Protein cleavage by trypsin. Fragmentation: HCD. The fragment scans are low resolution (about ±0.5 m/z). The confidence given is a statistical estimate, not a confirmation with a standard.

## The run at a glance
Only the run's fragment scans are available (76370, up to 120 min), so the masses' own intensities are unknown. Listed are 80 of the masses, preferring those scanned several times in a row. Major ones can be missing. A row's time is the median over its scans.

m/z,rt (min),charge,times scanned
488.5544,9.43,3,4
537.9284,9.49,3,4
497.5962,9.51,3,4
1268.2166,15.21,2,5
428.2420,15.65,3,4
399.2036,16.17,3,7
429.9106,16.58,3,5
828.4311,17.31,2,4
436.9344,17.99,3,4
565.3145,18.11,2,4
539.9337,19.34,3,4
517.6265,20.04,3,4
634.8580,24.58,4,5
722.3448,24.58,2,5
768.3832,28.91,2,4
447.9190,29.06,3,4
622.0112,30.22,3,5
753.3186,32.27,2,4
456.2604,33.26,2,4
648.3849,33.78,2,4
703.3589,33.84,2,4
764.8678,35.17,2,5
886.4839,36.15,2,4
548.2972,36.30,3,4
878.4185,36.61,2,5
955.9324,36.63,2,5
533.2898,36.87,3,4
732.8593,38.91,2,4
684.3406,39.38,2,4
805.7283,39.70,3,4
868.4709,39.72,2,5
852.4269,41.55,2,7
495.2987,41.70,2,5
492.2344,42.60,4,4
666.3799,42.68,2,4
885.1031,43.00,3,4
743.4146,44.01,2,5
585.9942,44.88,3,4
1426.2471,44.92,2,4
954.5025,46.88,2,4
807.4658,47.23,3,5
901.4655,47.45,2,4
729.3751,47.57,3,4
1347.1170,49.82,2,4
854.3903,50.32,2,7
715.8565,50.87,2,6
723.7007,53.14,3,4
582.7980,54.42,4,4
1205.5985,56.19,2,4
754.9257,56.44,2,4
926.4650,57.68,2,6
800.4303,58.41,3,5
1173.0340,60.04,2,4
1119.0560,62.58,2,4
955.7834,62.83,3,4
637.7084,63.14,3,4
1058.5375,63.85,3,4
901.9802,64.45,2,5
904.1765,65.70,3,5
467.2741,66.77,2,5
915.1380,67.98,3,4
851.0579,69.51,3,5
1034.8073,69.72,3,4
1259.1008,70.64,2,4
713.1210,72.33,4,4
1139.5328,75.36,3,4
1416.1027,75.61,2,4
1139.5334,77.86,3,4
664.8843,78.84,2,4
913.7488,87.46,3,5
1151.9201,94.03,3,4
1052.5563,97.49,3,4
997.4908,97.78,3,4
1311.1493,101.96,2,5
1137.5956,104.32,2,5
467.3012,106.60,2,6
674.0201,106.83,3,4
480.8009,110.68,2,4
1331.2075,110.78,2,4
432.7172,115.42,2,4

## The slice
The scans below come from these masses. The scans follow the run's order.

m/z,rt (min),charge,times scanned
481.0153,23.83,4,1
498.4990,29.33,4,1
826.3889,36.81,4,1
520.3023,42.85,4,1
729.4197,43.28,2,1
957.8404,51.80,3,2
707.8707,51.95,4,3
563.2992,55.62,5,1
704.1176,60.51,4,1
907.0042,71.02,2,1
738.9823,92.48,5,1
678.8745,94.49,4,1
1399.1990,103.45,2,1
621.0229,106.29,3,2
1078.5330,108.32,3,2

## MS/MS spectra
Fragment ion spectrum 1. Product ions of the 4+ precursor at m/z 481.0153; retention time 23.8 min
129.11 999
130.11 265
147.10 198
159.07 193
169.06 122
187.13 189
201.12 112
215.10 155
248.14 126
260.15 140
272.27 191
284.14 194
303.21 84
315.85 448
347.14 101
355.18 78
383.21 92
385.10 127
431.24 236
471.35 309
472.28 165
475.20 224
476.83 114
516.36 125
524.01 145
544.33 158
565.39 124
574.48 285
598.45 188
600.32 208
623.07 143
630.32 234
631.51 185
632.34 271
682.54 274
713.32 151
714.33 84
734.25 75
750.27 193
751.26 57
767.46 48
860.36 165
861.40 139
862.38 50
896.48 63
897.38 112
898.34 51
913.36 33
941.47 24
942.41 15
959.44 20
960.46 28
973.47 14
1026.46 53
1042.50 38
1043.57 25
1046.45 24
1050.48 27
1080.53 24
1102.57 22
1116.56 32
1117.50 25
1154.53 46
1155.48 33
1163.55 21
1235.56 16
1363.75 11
Labelled peaks: y1-H2O (129.11) | y1 (147.10) | immonium W (159.07) | y2 (248.14) | y5^2 (315.85) | y3 (347.14) | b12^3 (431.24) | prec-H2O^4 (476.83) | y4-NH3 (516.36) | y16^3 (598.45) | y5 (630.32) | y12^2 (682.54) | y6 (767.46) | y7 (896.48) | y16^2 (897.38) | y9 (1080.53) | b11 (1154.53) | b11+i (1155.48) | y12 (1363.75)
Candidate: KLGMKPGEAIEHPWVTK
Conf.: 0.99

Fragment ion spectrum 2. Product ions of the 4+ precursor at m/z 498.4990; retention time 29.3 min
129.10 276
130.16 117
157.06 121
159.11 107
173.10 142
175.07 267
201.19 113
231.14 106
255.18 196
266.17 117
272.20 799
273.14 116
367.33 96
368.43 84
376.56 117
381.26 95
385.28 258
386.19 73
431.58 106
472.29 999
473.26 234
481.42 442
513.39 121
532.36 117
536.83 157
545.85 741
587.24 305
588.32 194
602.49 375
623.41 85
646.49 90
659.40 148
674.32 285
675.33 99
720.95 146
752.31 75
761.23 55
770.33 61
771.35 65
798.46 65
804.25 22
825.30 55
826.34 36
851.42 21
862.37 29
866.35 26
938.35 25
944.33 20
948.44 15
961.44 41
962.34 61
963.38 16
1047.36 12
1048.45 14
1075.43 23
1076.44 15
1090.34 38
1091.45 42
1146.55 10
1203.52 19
Labelled peaks: y1-H2O (157.06) | immonium W (159.11) | y1 (175.07) | y2-NH3 (255.18) | b2 (266.17) | y2 (272.20) | y3-H2O (367.33) | b3 or b6^2 (381.26) | y3 (385.28) | y3+i (386.19) | b7^2 (431.58) | y4 (472.29) | y4+i (473.26) | b8^2 (481.42) | b9-H2O^2 (536.83) | b9^2 (545.85) | y5 (587.24) | b10^2 (602.49) | b11^2 (659.40) | y6 (674.32) | y6+i (675.33) | b6 (761.23) | y7-H2O (770.33) | y7-NH3 (771.35) | b15-H2O^2 (851.42) | b7 (862.37) | b8 (961.44) | b10 (1203.52)
Candidate: KHN(+0.98)GHWTVELNSDSIPR
Conf.: 0.90

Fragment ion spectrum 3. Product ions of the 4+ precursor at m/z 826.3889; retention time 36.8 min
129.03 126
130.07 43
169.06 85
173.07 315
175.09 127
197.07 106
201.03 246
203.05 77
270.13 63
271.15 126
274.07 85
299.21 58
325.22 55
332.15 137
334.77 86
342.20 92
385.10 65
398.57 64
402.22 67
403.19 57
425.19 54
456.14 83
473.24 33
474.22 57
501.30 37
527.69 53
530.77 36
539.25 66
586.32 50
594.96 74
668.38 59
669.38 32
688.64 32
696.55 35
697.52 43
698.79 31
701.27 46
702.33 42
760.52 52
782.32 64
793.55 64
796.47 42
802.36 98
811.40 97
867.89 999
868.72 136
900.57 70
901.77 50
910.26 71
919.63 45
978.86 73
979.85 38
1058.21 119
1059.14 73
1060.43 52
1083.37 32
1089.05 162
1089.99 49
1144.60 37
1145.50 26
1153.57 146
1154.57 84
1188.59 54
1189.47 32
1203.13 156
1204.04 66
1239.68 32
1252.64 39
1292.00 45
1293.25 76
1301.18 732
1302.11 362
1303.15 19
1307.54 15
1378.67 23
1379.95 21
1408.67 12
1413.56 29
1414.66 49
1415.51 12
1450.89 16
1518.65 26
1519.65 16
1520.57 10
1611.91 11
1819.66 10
Labelled peaks: no ion series assigned
Candidate: no peptide assigned

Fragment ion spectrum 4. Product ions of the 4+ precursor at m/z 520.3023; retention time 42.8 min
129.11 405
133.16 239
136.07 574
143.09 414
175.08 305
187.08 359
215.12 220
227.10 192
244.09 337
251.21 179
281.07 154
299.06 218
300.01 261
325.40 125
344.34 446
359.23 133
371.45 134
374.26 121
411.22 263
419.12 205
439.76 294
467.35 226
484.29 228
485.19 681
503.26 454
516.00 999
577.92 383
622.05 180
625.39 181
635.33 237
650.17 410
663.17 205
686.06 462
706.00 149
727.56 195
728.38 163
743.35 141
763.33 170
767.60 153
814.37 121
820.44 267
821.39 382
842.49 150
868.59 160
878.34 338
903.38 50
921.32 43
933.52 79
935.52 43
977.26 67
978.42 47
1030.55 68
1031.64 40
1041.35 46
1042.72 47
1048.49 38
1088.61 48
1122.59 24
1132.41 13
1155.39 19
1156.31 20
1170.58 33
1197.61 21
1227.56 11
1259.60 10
Labelled peaks: y1 (175.08) | y9^3 (344.34) | y7^2 (411.22) | b8^2 (439.76) | y8^2 (467.35) | y5 (635.33) | b6 (650.17) | y13-H2O^2 (706.00) | b7 (763.33) | y15^2 (814.37) | y7 (820.44) | b8 (878.34) | y8 (933.52) | y9 (1030.55) | y9+i (1031.64) | b10 (1048.49)
Candidate: LAHEAQLDVAPLGKIPHLR
Conf.: 0.99

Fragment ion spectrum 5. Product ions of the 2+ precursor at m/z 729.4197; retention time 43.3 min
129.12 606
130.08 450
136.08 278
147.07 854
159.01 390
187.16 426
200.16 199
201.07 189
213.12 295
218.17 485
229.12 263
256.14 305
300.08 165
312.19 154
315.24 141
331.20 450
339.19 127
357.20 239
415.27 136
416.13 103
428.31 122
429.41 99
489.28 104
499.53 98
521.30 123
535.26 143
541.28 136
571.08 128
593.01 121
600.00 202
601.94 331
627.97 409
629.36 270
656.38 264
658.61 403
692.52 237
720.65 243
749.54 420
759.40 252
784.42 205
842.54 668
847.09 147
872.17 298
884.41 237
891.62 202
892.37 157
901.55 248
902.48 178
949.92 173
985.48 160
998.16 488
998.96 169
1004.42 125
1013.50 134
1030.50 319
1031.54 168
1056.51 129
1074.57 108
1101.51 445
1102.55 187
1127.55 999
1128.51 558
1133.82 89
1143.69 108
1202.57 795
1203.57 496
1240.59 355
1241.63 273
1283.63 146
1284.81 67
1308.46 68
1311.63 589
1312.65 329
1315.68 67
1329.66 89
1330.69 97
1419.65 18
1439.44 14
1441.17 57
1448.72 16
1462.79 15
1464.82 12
Labelled peaks: y1-H2O (129.12) | y1 (147.07) | y2-H2O (200.16) | y2 (218.17) | b3 (256.14) | y3 (331.20) | b4-H2O (339.19) | b4 (357.20) | b5 (428.31) | y11^2 (601.94) | y6-NH3 (629.36) | b7 (656.38) | y12^2 (658.61) | prec-H2O^2 (720.65) | y7-H2O or a8 (784.42) | y8-NH3 (884.41) | y8 (901.55) | y8+i (902.48) | y9-NH3 (1013.50) | y9 (1030.50) | y9+i (1031.54) | y10 (1101.51) | y10+i (1102.55) | b11 (1127.55) | b11+i (1128.51) | y11 (1202.57) | y11+i (1203.57) | b12 (1240.59) | b12+i (1241.63) | a13 (1283.63) | b13 (1311.63) | b13+i (1312.65) | y12 (1315.68)
Candidate: AAITAEVRLSDLAK
Conf.: 0.99

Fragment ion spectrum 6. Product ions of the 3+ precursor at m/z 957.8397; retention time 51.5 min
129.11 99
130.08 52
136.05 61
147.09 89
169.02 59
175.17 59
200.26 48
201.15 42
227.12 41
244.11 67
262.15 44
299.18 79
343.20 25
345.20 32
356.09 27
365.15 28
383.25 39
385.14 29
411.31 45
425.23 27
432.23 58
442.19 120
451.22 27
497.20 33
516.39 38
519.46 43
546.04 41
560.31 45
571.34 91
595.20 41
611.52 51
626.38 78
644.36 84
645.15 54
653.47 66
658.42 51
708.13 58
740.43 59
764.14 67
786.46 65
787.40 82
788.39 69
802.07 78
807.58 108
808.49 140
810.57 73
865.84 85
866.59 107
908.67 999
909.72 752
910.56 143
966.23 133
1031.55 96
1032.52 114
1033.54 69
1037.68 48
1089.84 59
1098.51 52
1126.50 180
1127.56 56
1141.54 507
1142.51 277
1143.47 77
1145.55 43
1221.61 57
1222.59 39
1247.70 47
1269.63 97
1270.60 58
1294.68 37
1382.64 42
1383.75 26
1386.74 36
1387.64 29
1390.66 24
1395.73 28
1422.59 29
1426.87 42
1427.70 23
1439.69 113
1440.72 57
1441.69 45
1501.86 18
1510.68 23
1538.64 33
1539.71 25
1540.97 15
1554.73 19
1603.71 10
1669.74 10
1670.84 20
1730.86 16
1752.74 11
Labelled peaks: y1 (175.17) | y3 (345.20) | y7^2 (365.15) | y4-NH3 (425.23) | y4 (442.19) | b3 (451.22) | b9^2 (560.31) | y11^2 (571.34) | b5 (708.13) | y8 (786.46) | b15^2 (865.84) | y25^3 (908.67) | y19-H2O^2 (966.23) | y11 (1141.54) | y11+i (1142.51) | y12 (1269.63) | y12+i (1270.60) | y13 (1382.64) | y13+i (1383.75) | y14 (1439.69) | y14+i (1440.72) | y15 (1538.64) | y15+i (1539.71) | b15 (1730.86)
Candidate: FM(+15.99)REQSKPVTIVGLQPEEGSSIPGIR
Conf.: 0.99

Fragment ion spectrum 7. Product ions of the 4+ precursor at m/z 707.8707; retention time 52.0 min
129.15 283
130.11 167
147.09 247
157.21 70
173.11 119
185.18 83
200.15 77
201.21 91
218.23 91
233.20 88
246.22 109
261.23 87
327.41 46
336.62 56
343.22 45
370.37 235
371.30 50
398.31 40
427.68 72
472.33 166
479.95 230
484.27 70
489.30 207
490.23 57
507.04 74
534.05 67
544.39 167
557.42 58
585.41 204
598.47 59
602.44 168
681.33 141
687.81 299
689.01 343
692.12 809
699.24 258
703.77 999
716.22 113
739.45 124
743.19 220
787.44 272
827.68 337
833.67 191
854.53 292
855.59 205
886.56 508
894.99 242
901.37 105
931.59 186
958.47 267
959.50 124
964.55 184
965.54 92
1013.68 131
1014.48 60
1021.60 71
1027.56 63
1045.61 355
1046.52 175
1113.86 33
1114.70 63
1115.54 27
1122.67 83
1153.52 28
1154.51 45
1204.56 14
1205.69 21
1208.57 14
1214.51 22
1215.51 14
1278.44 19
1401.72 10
Labelled peaks: a1 or y1-H2O (129.15) | y1 (147.09) | y2-H2O (200.15) | y2-NH3 (201.21) | y2 (218.23) | b6^2 (336.62) | a3 (343.22) | y7^2 (370.37) | y8^2 (427.68) | b4 (472.33) | b9^2 (479.95) | y5 (489.30) | y5+i (490.23) | y10^2 (534.05) | a5 (557.42) | b5 (585.41) | y11^2 (598.47) | y6 (602.44) | prec-H2O^4 (703.77) | y7 (739.45) | b7 (787.44) | b23^3 (833.67) | y8 (854.53) | y8+i (855.59) | y16^2 (886.56) | b25^3 (894.99) | b8 (901.37) | b17^2 (931.59) | b9 (958.47) | b9+i (959.50) | y18^2 (964.55) | y19^2 (1021.60) | b19^2 (1045.61) | b11 (1114.70) | b11+i (1115.54) | y21^2 (1122.67)
Candidate: RTLTISDNGVGM(+15.99)TRDEVIDHLGTIAK
Conf.: 0.99

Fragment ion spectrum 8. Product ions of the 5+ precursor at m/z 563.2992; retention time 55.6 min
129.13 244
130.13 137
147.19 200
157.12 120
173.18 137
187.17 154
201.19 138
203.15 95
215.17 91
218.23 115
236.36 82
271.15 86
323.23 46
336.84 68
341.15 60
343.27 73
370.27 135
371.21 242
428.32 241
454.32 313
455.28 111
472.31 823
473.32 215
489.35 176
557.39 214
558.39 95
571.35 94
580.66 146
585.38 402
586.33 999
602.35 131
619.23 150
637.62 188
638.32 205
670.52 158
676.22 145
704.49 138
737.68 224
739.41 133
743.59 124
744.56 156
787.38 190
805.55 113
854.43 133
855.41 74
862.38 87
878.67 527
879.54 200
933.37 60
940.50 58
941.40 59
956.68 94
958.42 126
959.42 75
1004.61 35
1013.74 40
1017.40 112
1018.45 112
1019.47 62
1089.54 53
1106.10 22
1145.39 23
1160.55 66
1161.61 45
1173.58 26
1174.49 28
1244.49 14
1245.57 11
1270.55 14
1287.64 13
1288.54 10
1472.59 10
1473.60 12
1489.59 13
Compared with scan 7, this peptide measures about 15.99 Da lighter. Recurring here: scan 7's b9, y1, y2, y5, y6, y7, y7^2 and y8. Shifted by that mass, divided by the ion's charge: that scan's y16^2 to 878.67, y18^2 to 956.68, y19^2 to 1013.74.
Labelled peaks: a1 or y1-H2O (129.13) | y1 (147.19) | y2-NH3 (201.19) | y2 (218.23) | b6^2 (336.84) | a3 (343.27) | y7^2 (370.27) | b3 (371.21) | b4-H2O (454.32) | b4 (472.31) | b4+i (473.32) | y5 (489.35) | a5 (557.39) | b5 (585.38) | y16^3 (586.33) | y6 (602.35) | y17^3 (619.23) | y18^3 (638.32) | y19^3 (676.22) | y7 (739.41) | b7 (787.38) | y8 (854.43) | y8+i (855.41) | y16^2 (878.67) | b9-H2O (940.50) | b9-NH3 (941.40) | y18^2 (956.68) | b9 (958.42) | b9+i (959.42) | y19-H2O^2 (1004.61) | y19^2 (1013.74)
Candidate: RTLTISDNGVGMTRDEVIDHLGTIAK
Conf.: 0.99

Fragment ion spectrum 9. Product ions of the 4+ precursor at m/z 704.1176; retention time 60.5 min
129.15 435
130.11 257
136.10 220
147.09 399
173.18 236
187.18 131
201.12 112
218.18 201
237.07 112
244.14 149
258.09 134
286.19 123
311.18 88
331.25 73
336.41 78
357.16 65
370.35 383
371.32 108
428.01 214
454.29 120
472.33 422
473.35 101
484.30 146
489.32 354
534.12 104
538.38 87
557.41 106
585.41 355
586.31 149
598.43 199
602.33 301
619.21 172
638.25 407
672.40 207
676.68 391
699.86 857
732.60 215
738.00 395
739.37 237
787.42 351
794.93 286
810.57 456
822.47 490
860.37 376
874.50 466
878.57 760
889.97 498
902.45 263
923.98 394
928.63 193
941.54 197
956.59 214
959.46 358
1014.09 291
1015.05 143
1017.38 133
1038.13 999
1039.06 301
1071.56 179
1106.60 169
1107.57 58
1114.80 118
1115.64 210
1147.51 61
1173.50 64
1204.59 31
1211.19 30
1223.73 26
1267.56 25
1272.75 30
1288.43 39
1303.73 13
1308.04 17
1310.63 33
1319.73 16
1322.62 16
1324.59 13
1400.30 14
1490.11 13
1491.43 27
Compared with scan 8, the neutral mass is about 0.98 Da heavier. The peaks in common include that scan's y7, y7^2, y16^2, y17^3, y18^2, y18^3, y19^2 and y19^3.
Labelled peaks: a1 (129.15) | y1 (147.09) | y2-NH3 (201.12) | y2 (218.18) | b2 (258.09) | y3 (331.25) | y7^2 (370.35) | y8^2 (428.01) | b4-H2O (454.29) | b4 (472.33) | b4+i (473.35) | y9^2 (484.30) | y5 (489.32) | a5 (557.41) | b5 (585.41) | b5+i (586.31) | y11^2 (598.43) | y6 (602.33) | y17^3 (619.21) | y18^3 (638.25) | b6 (672.40) | y19^3 (676.68) | prec-H2O^4 (699.86) | b20^3 or y21-H2O^3 (738.00) | y7 (739.37) | b7 (787.42) | b22^3 (794.93) | b16^2 (874.50) | y16^2 (878.57) | b25^3 (889.97) | b8 (902.45) | b17^2 (923.98) | b9-H2O (941.54) | y18^2 (956.59) | b9 (959.46) | y19^2 (1014.09) | b19^2 (1038.13) | y20^2 (1071.56) | b11 (1115.64) | y12 (1310.63)
Candidate: RTLTISDN(+0.98)GVGMTRDEVIDHLGTIAK
Conf.: 0.90

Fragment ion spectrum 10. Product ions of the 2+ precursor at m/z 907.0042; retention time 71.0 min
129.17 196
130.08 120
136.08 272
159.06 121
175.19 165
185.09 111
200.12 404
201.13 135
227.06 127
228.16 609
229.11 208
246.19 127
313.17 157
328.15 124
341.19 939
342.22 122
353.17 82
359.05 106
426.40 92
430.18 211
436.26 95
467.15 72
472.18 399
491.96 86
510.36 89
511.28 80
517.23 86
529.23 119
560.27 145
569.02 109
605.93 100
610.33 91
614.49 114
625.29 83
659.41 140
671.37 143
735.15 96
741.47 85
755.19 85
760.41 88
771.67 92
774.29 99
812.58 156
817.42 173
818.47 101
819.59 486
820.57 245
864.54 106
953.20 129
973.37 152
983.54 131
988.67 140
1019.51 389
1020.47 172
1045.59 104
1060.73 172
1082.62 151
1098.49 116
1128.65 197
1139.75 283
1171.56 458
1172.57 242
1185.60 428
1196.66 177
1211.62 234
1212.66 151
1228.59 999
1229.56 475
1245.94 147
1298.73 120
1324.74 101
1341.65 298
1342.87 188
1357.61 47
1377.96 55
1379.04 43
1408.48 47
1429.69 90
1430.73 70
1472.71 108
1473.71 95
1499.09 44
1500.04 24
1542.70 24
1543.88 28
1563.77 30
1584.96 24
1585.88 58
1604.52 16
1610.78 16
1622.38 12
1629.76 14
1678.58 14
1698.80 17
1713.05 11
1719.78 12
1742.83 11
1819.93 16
Labelled peaks: y1 (175.19) | a2 (200.12) | b2 (228.16) | y2 (246.19) | a3 (313.17) | b3 (341.19) | y3 (359.05) | b4 (472.18) | y12-H2O^2 (605.93) | b6-NH3 (625.29) | y13^2 (671.37) | y6 (760.41) | y7 (817.42) | y7+i (818.47) | y9 (973.37) | y11 (1171.56) | y11+i (1172.57) | a12 (1196.66) | y12-NH3 (1211.62) | y12-NH3+i (1212.66) | y12 (1228.59) | y12+i (1229.56) | y13 (1341.65) | y14 (1472.71) | y14+i (1473.71) | y15 (1585.88)
Candidate: NILMIGPTGVGK(+43.01)TEIAR
Conf.: 0.85

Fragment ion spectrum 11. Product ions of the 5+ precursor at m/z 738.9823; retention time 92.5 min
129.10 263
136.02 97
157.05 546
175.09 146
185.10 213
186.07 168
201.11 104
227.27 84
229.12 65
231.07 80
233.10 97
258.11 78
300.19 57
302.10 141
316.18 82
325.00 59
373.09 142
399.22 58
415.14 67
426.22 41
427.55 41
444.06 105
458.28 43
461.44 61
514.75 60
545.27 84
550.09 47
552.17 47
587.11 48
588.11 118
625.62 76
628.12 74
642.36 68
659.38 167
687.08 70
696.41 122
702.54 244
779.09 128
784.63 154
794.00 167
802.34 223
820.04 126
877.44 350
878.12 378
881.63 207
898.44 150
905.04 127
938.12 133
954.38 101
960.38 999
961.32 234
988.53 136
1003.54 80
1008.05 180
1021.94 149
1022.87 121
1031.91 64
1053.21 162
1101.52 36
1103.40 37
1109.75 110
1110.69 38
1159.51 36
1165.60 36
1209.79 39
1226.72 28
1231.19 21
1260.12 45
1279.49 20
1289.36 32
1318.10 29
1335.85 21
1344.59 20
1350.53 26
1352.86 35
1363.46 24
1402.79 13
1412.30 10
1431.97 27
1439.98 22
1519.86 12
Labelled peaks: immonium Y (136.02) | a2 or y1-H2O (157.05) | y1 (175.09) | b2 (185.10) | b3 (300.19) | b4 (415.14) | y3-H2O (426.22) | y3 (444.06) | a5 (458.28) | y17^3 (659.38) | y11^2 or y18-H2O^3 (696.41) | y18^3 (702.54) | b16^2 (794.00) | y15^2 (881.63) | y16^2 (938.12) | y25^3 (960.38) | y17^2 (988.53) | y27^3 or b20-NH3^2 (1021.94) | y18^2 (1053.21) | y19^2 (1109.75) | y21^2 (1209.79) | y22^2 (1260.12) | y25^2 (1439.98)
Candidate: AIDDAAAGKPFDTSLLETLEGLAHRGYTEGFLRR
Conf.: 0.99

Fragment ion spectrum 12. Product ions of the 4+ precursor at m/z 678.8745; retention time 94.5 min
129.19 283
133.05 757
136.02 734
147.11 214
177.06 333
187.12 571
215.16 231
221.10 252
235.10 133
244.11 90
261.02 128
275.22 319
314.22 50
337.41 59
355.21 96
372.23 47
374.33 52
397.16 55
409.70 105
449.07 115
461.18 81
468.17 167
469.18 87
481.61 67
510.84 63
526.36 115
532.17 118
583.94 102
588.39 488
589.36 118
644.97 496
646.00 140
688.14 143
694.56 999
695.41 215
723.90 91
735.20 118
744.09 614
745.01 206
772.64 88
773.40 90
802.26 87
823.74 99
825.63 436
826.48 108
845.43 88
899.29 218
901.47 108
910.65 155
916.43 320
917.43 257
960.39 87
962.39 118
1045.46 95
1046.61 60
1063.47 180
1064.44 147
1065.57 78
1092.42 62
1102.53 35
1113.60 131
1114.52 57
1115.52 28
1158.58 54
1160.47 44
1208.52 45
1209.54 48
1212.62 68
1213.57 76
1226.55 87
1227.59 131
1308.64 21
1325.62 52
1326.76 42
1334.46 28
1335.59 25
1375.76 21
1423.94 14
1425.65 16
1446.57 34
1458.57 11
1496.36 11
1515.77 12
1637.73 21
Labelled peaks: y1-H2O or y2-H2O^2 (129.19) | immonium Y (136.02) | y1 (147.11) | y2 (275.22) | b4 (355.21) | y3-H2O (372.23) | y4 (461.18) | b5 (468.17) | y9^2 (481.61) | y11^2 (588.39) | y12^2 (644.97) | b7 (688.14) | y13^2 (694.56) | y14^2 (744.09) | a8 (773.40) | y15^2 (825.63) | y16^2 (899.29) | b9 (916.43) | y9 (962.39) | b10-H2O (1045.46) | b10-H2O+i (1046.61) | b10 (1063.47) | b10+i (1064.44) | y11-NH3 (1158.58) | b11 (1226.55) | b12 (1325.62) | b12+i (1326.76)
Candidate: PSIGIYGLDFYVVLGRPGFSIADKK
Conf.: 0.99

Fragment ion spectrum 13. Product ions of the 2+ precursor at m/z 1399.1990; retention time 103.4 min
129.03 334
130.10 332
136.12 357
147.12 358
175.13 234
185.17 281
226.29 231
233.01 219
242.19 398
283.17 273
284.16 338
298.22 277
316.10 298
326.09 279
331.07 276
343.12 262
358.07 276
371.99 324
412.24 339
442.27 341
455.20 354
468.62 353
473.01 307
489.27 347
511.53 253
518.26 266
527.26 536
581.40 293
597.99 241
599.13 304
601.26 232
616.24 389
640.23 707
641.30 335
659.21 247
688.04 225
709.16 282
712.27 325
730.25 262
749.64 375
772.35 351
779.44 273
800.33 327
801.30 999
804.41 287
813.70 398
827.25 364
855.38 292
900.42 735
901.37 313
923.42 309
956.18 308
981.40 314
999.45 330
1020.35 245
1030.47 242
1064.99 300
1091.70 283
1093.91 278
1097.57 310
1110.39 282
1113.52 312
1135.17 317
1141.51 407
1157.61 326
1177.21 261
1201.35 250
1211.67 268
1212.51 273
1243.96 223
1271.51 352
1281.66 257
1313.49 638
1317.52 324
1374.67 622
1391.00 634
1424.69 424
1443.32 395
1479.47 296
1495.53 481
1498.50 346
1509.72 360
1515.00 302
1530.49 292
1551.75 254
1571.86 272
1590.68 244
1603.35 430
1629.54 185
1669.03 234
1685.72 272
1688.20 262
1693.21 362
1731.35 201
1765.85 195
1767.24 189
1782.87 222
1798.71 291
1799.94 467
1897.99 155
Labelled peaks: y1-H2O (129.03) | y1 (147.12) | b3 (242.19) | y2 (284.16) | b6-H2O (527.26) | y5 (601.26) | b7-H2O (640.23) | b7-H2O+i (641.30) | y6 (730.25) | b8 (772.35) | y7 (801.30) | y8 or b9 (900.42) | b10-H2O (981.40) | b10 (999.45) | y10 (1141.51) | y11 (1212.51) | y12 (1313.49) | y15 (1685.72) | y16 (1798.71) | b18 or y17 (1897.99)
Candidate: LGAMATINQVIDQETAQLVAEEMGHK
Conf.: 0.99

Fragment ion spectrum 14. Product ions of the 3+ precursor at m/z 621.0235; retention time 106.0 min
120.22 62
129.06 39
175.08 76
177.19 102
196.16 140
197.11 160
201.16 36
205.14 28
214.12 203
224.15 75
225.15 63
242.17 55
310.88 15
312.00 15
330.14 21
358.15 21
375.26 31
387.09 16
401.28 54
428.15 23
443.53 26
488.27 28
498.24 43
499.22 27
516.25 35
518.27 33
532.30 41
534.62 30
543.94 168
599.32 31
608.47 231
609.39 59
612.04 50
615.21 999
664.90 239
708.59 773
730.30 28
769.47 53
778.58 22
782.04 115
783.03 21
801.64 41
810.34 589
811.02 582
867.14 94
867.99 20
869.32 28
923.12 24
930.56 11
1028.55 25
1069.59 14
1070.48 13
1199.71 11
Labelled peaks: immonium F (120.22) | y1 (175.08) | a2 (214.12) | b2-H2O (224.15) | b2 (242.17) | y3-NH3 (358.15) | y3 (375.26) | b4-H2O (428.15) | b5-NH3 (516.25) | y9^2 (543.94) | y10^2 (608.47) | prec-H2O^3 (615.21) | y11^2 (664.90) | y12^2 (708.59) | y6 (730.30) | b14-H2O^2 (778.58) | y13^2 (782.04) | y14-H2O^2 (801.64) | y14^2 (810.34) | y15^2 (867.14)
Candidate: QLGFSLESIRELLSIR
Conf.: 0.99

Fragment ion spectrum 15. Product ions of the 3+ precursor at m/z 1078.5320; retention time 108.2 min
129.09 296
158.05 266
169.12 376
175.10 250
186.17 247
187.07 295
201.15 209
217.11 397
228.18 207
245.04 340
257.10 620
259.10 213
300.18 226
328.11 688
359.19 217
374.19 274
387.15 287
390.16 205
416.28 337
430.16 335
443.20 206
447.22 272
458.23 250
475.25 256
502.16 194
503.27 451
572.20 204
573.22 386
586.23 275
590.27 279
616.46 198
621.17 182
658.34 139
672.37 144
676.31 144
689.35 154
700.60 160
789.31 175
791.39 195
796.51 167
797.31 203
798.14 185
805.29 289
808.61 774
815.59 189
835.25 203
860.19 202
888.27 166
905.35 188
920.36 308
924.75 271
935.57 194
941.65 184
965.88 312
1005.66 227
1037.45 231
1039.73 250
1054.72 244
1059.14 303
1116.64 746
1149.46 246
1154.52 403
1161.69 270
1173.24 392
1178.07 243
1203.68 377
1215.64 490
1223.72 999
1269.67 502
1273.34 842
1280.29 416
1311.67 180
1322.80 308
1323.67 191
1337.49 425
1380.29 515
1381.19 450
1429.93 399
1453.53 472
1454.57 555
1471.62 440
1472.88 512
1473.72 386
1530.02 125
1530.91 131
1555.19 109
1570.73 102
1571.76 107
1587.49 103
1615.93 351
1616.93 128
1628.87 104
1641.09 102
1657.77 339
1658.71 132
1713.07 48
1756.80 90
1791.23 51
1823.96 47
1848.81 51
Labelled peaks: y1-NH3 (158.05) | y1 (175.10) | b3 (257.10) | b4 (328.11) | y3 (416.28) | a5 (447.22) | b5-NH3 (458.23) | b5 (475.25) | b6-H2O (572.20) | b6-NH3 (573.22) | y5 or y16^3 (586.23) | b6 (590.27) | b7 (689.35) | b16^2 (789.31) | y7 (796.51) | y17^2 (935.57) | y10 (1154.52) | y22-H2O^2 (1178.07) | y23^2 (1215.64) | y11 (1269.67) | y24^2 (1273.34) | y25^2 (1322.80) | y26^2 (1380.29) | y27^2 (1453.53) | y13 (1471.62) | y14 (1570.73) | y14+i (1571.76) | y15 (1657.77) | y15+i (1658.71) | y16 (1756.80)
Candidate: AANAFDVDGETAAMLVSVAMN(+0.98)DDQPIAVLKR
Conf.: 0.98

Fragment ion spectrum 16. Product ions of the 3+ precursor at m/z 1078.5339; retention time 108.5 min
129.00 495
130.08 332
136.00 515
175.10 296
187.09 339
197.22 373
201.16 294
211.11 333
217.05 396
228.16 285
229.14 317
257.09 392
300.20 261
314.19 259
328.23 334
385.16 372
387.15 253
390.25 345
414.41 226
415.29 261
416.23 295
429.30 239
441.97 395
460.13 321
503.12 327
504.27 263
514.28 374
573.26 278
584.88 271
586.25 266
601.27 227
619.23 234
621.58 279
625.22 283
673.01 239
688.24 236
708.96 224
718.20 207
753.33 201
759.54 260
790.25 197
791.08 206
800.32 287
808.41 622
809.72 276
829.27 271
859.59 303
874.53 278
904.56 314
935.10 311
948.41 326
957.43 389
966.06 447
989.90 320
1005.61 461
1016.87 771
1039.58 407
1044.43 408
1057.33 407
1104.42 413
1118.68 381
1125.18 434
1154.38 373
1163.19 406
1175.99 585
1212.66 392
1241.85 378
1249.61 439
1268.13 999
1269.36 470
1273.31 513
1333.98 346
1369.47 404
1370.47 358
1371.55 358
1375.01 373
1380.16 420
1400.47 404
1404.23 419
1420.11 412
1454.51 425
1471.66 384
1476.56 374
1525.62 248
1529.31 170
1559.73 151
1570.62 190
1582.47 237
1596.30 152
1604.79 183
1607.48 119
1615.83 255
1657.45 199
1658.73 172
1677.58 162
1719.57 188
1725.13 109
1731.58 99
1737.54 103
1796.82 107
The same precursor as scan 15 and at about the same time. The peaks in common include scan 15's y3, y10, y13, y14, y15, y17^2, y24^2 and y26^2.
Labelled peaks: y1 (175.10) | b3 (257.09) | y3 (416.23) | y5 (586.25) | y15^2 (829.27) | y17^2 (935.10) | y9 (1039.58) | y10 (1154.38) | b25^2 (1268.13) | y24^2 (1273.31) | y26^2 (1380.16) | y12 (1400.47) | y13 (1471.66) | y14 (1570.62) | y15 (1657.45)
Candidate: AANAFDVDGETAAMLVSVAMN(+0.98)DDQPIAVLKR
Conf.: 0.95

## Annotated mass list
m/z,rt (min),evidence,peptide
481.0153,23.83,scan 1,KLGMKPGEAIEHPWVTK
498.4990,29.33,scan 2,KHN(+0.98)GHWTVELNSDSIPR
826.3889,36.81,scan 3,unknown
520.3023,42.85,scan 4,LAHEAQLDVAPLGKIPHLR
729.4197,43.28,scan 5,AAITAEVRLSDLAK
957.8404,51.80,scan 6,FM(+15.99)REQSKPVTIVGLQPEEGSSIPGIR
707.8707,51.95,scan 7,RTLTISDNGVGM(+15.99)TRDEVIDHLGTIAK
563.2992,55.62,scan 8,RTLTISDNGVGMTRDEVIDHLGTIAK
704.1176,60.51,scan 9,RTLTISDN(+0.98)GVGMTRDEVIDHLGTIAK
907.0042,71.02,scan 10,NILMIGPTGVGK(+43.01)TEIAR
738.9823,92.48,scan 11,AIDDAAAGKPFDTSLLETLEGLAHRGYTEGFLRR
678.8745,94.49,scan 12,PSIGIYGLDFYVVLGRPGFSIADKK
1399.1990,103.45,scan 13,LGAMATINQVIDQETAQLVAEEMGHK
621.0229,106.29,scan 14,QLGFSLESIRELLSIR
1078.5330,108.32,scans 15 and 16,AANAFDVDGETAAMLVSVAMN(+0.98)DDQPIAVLKR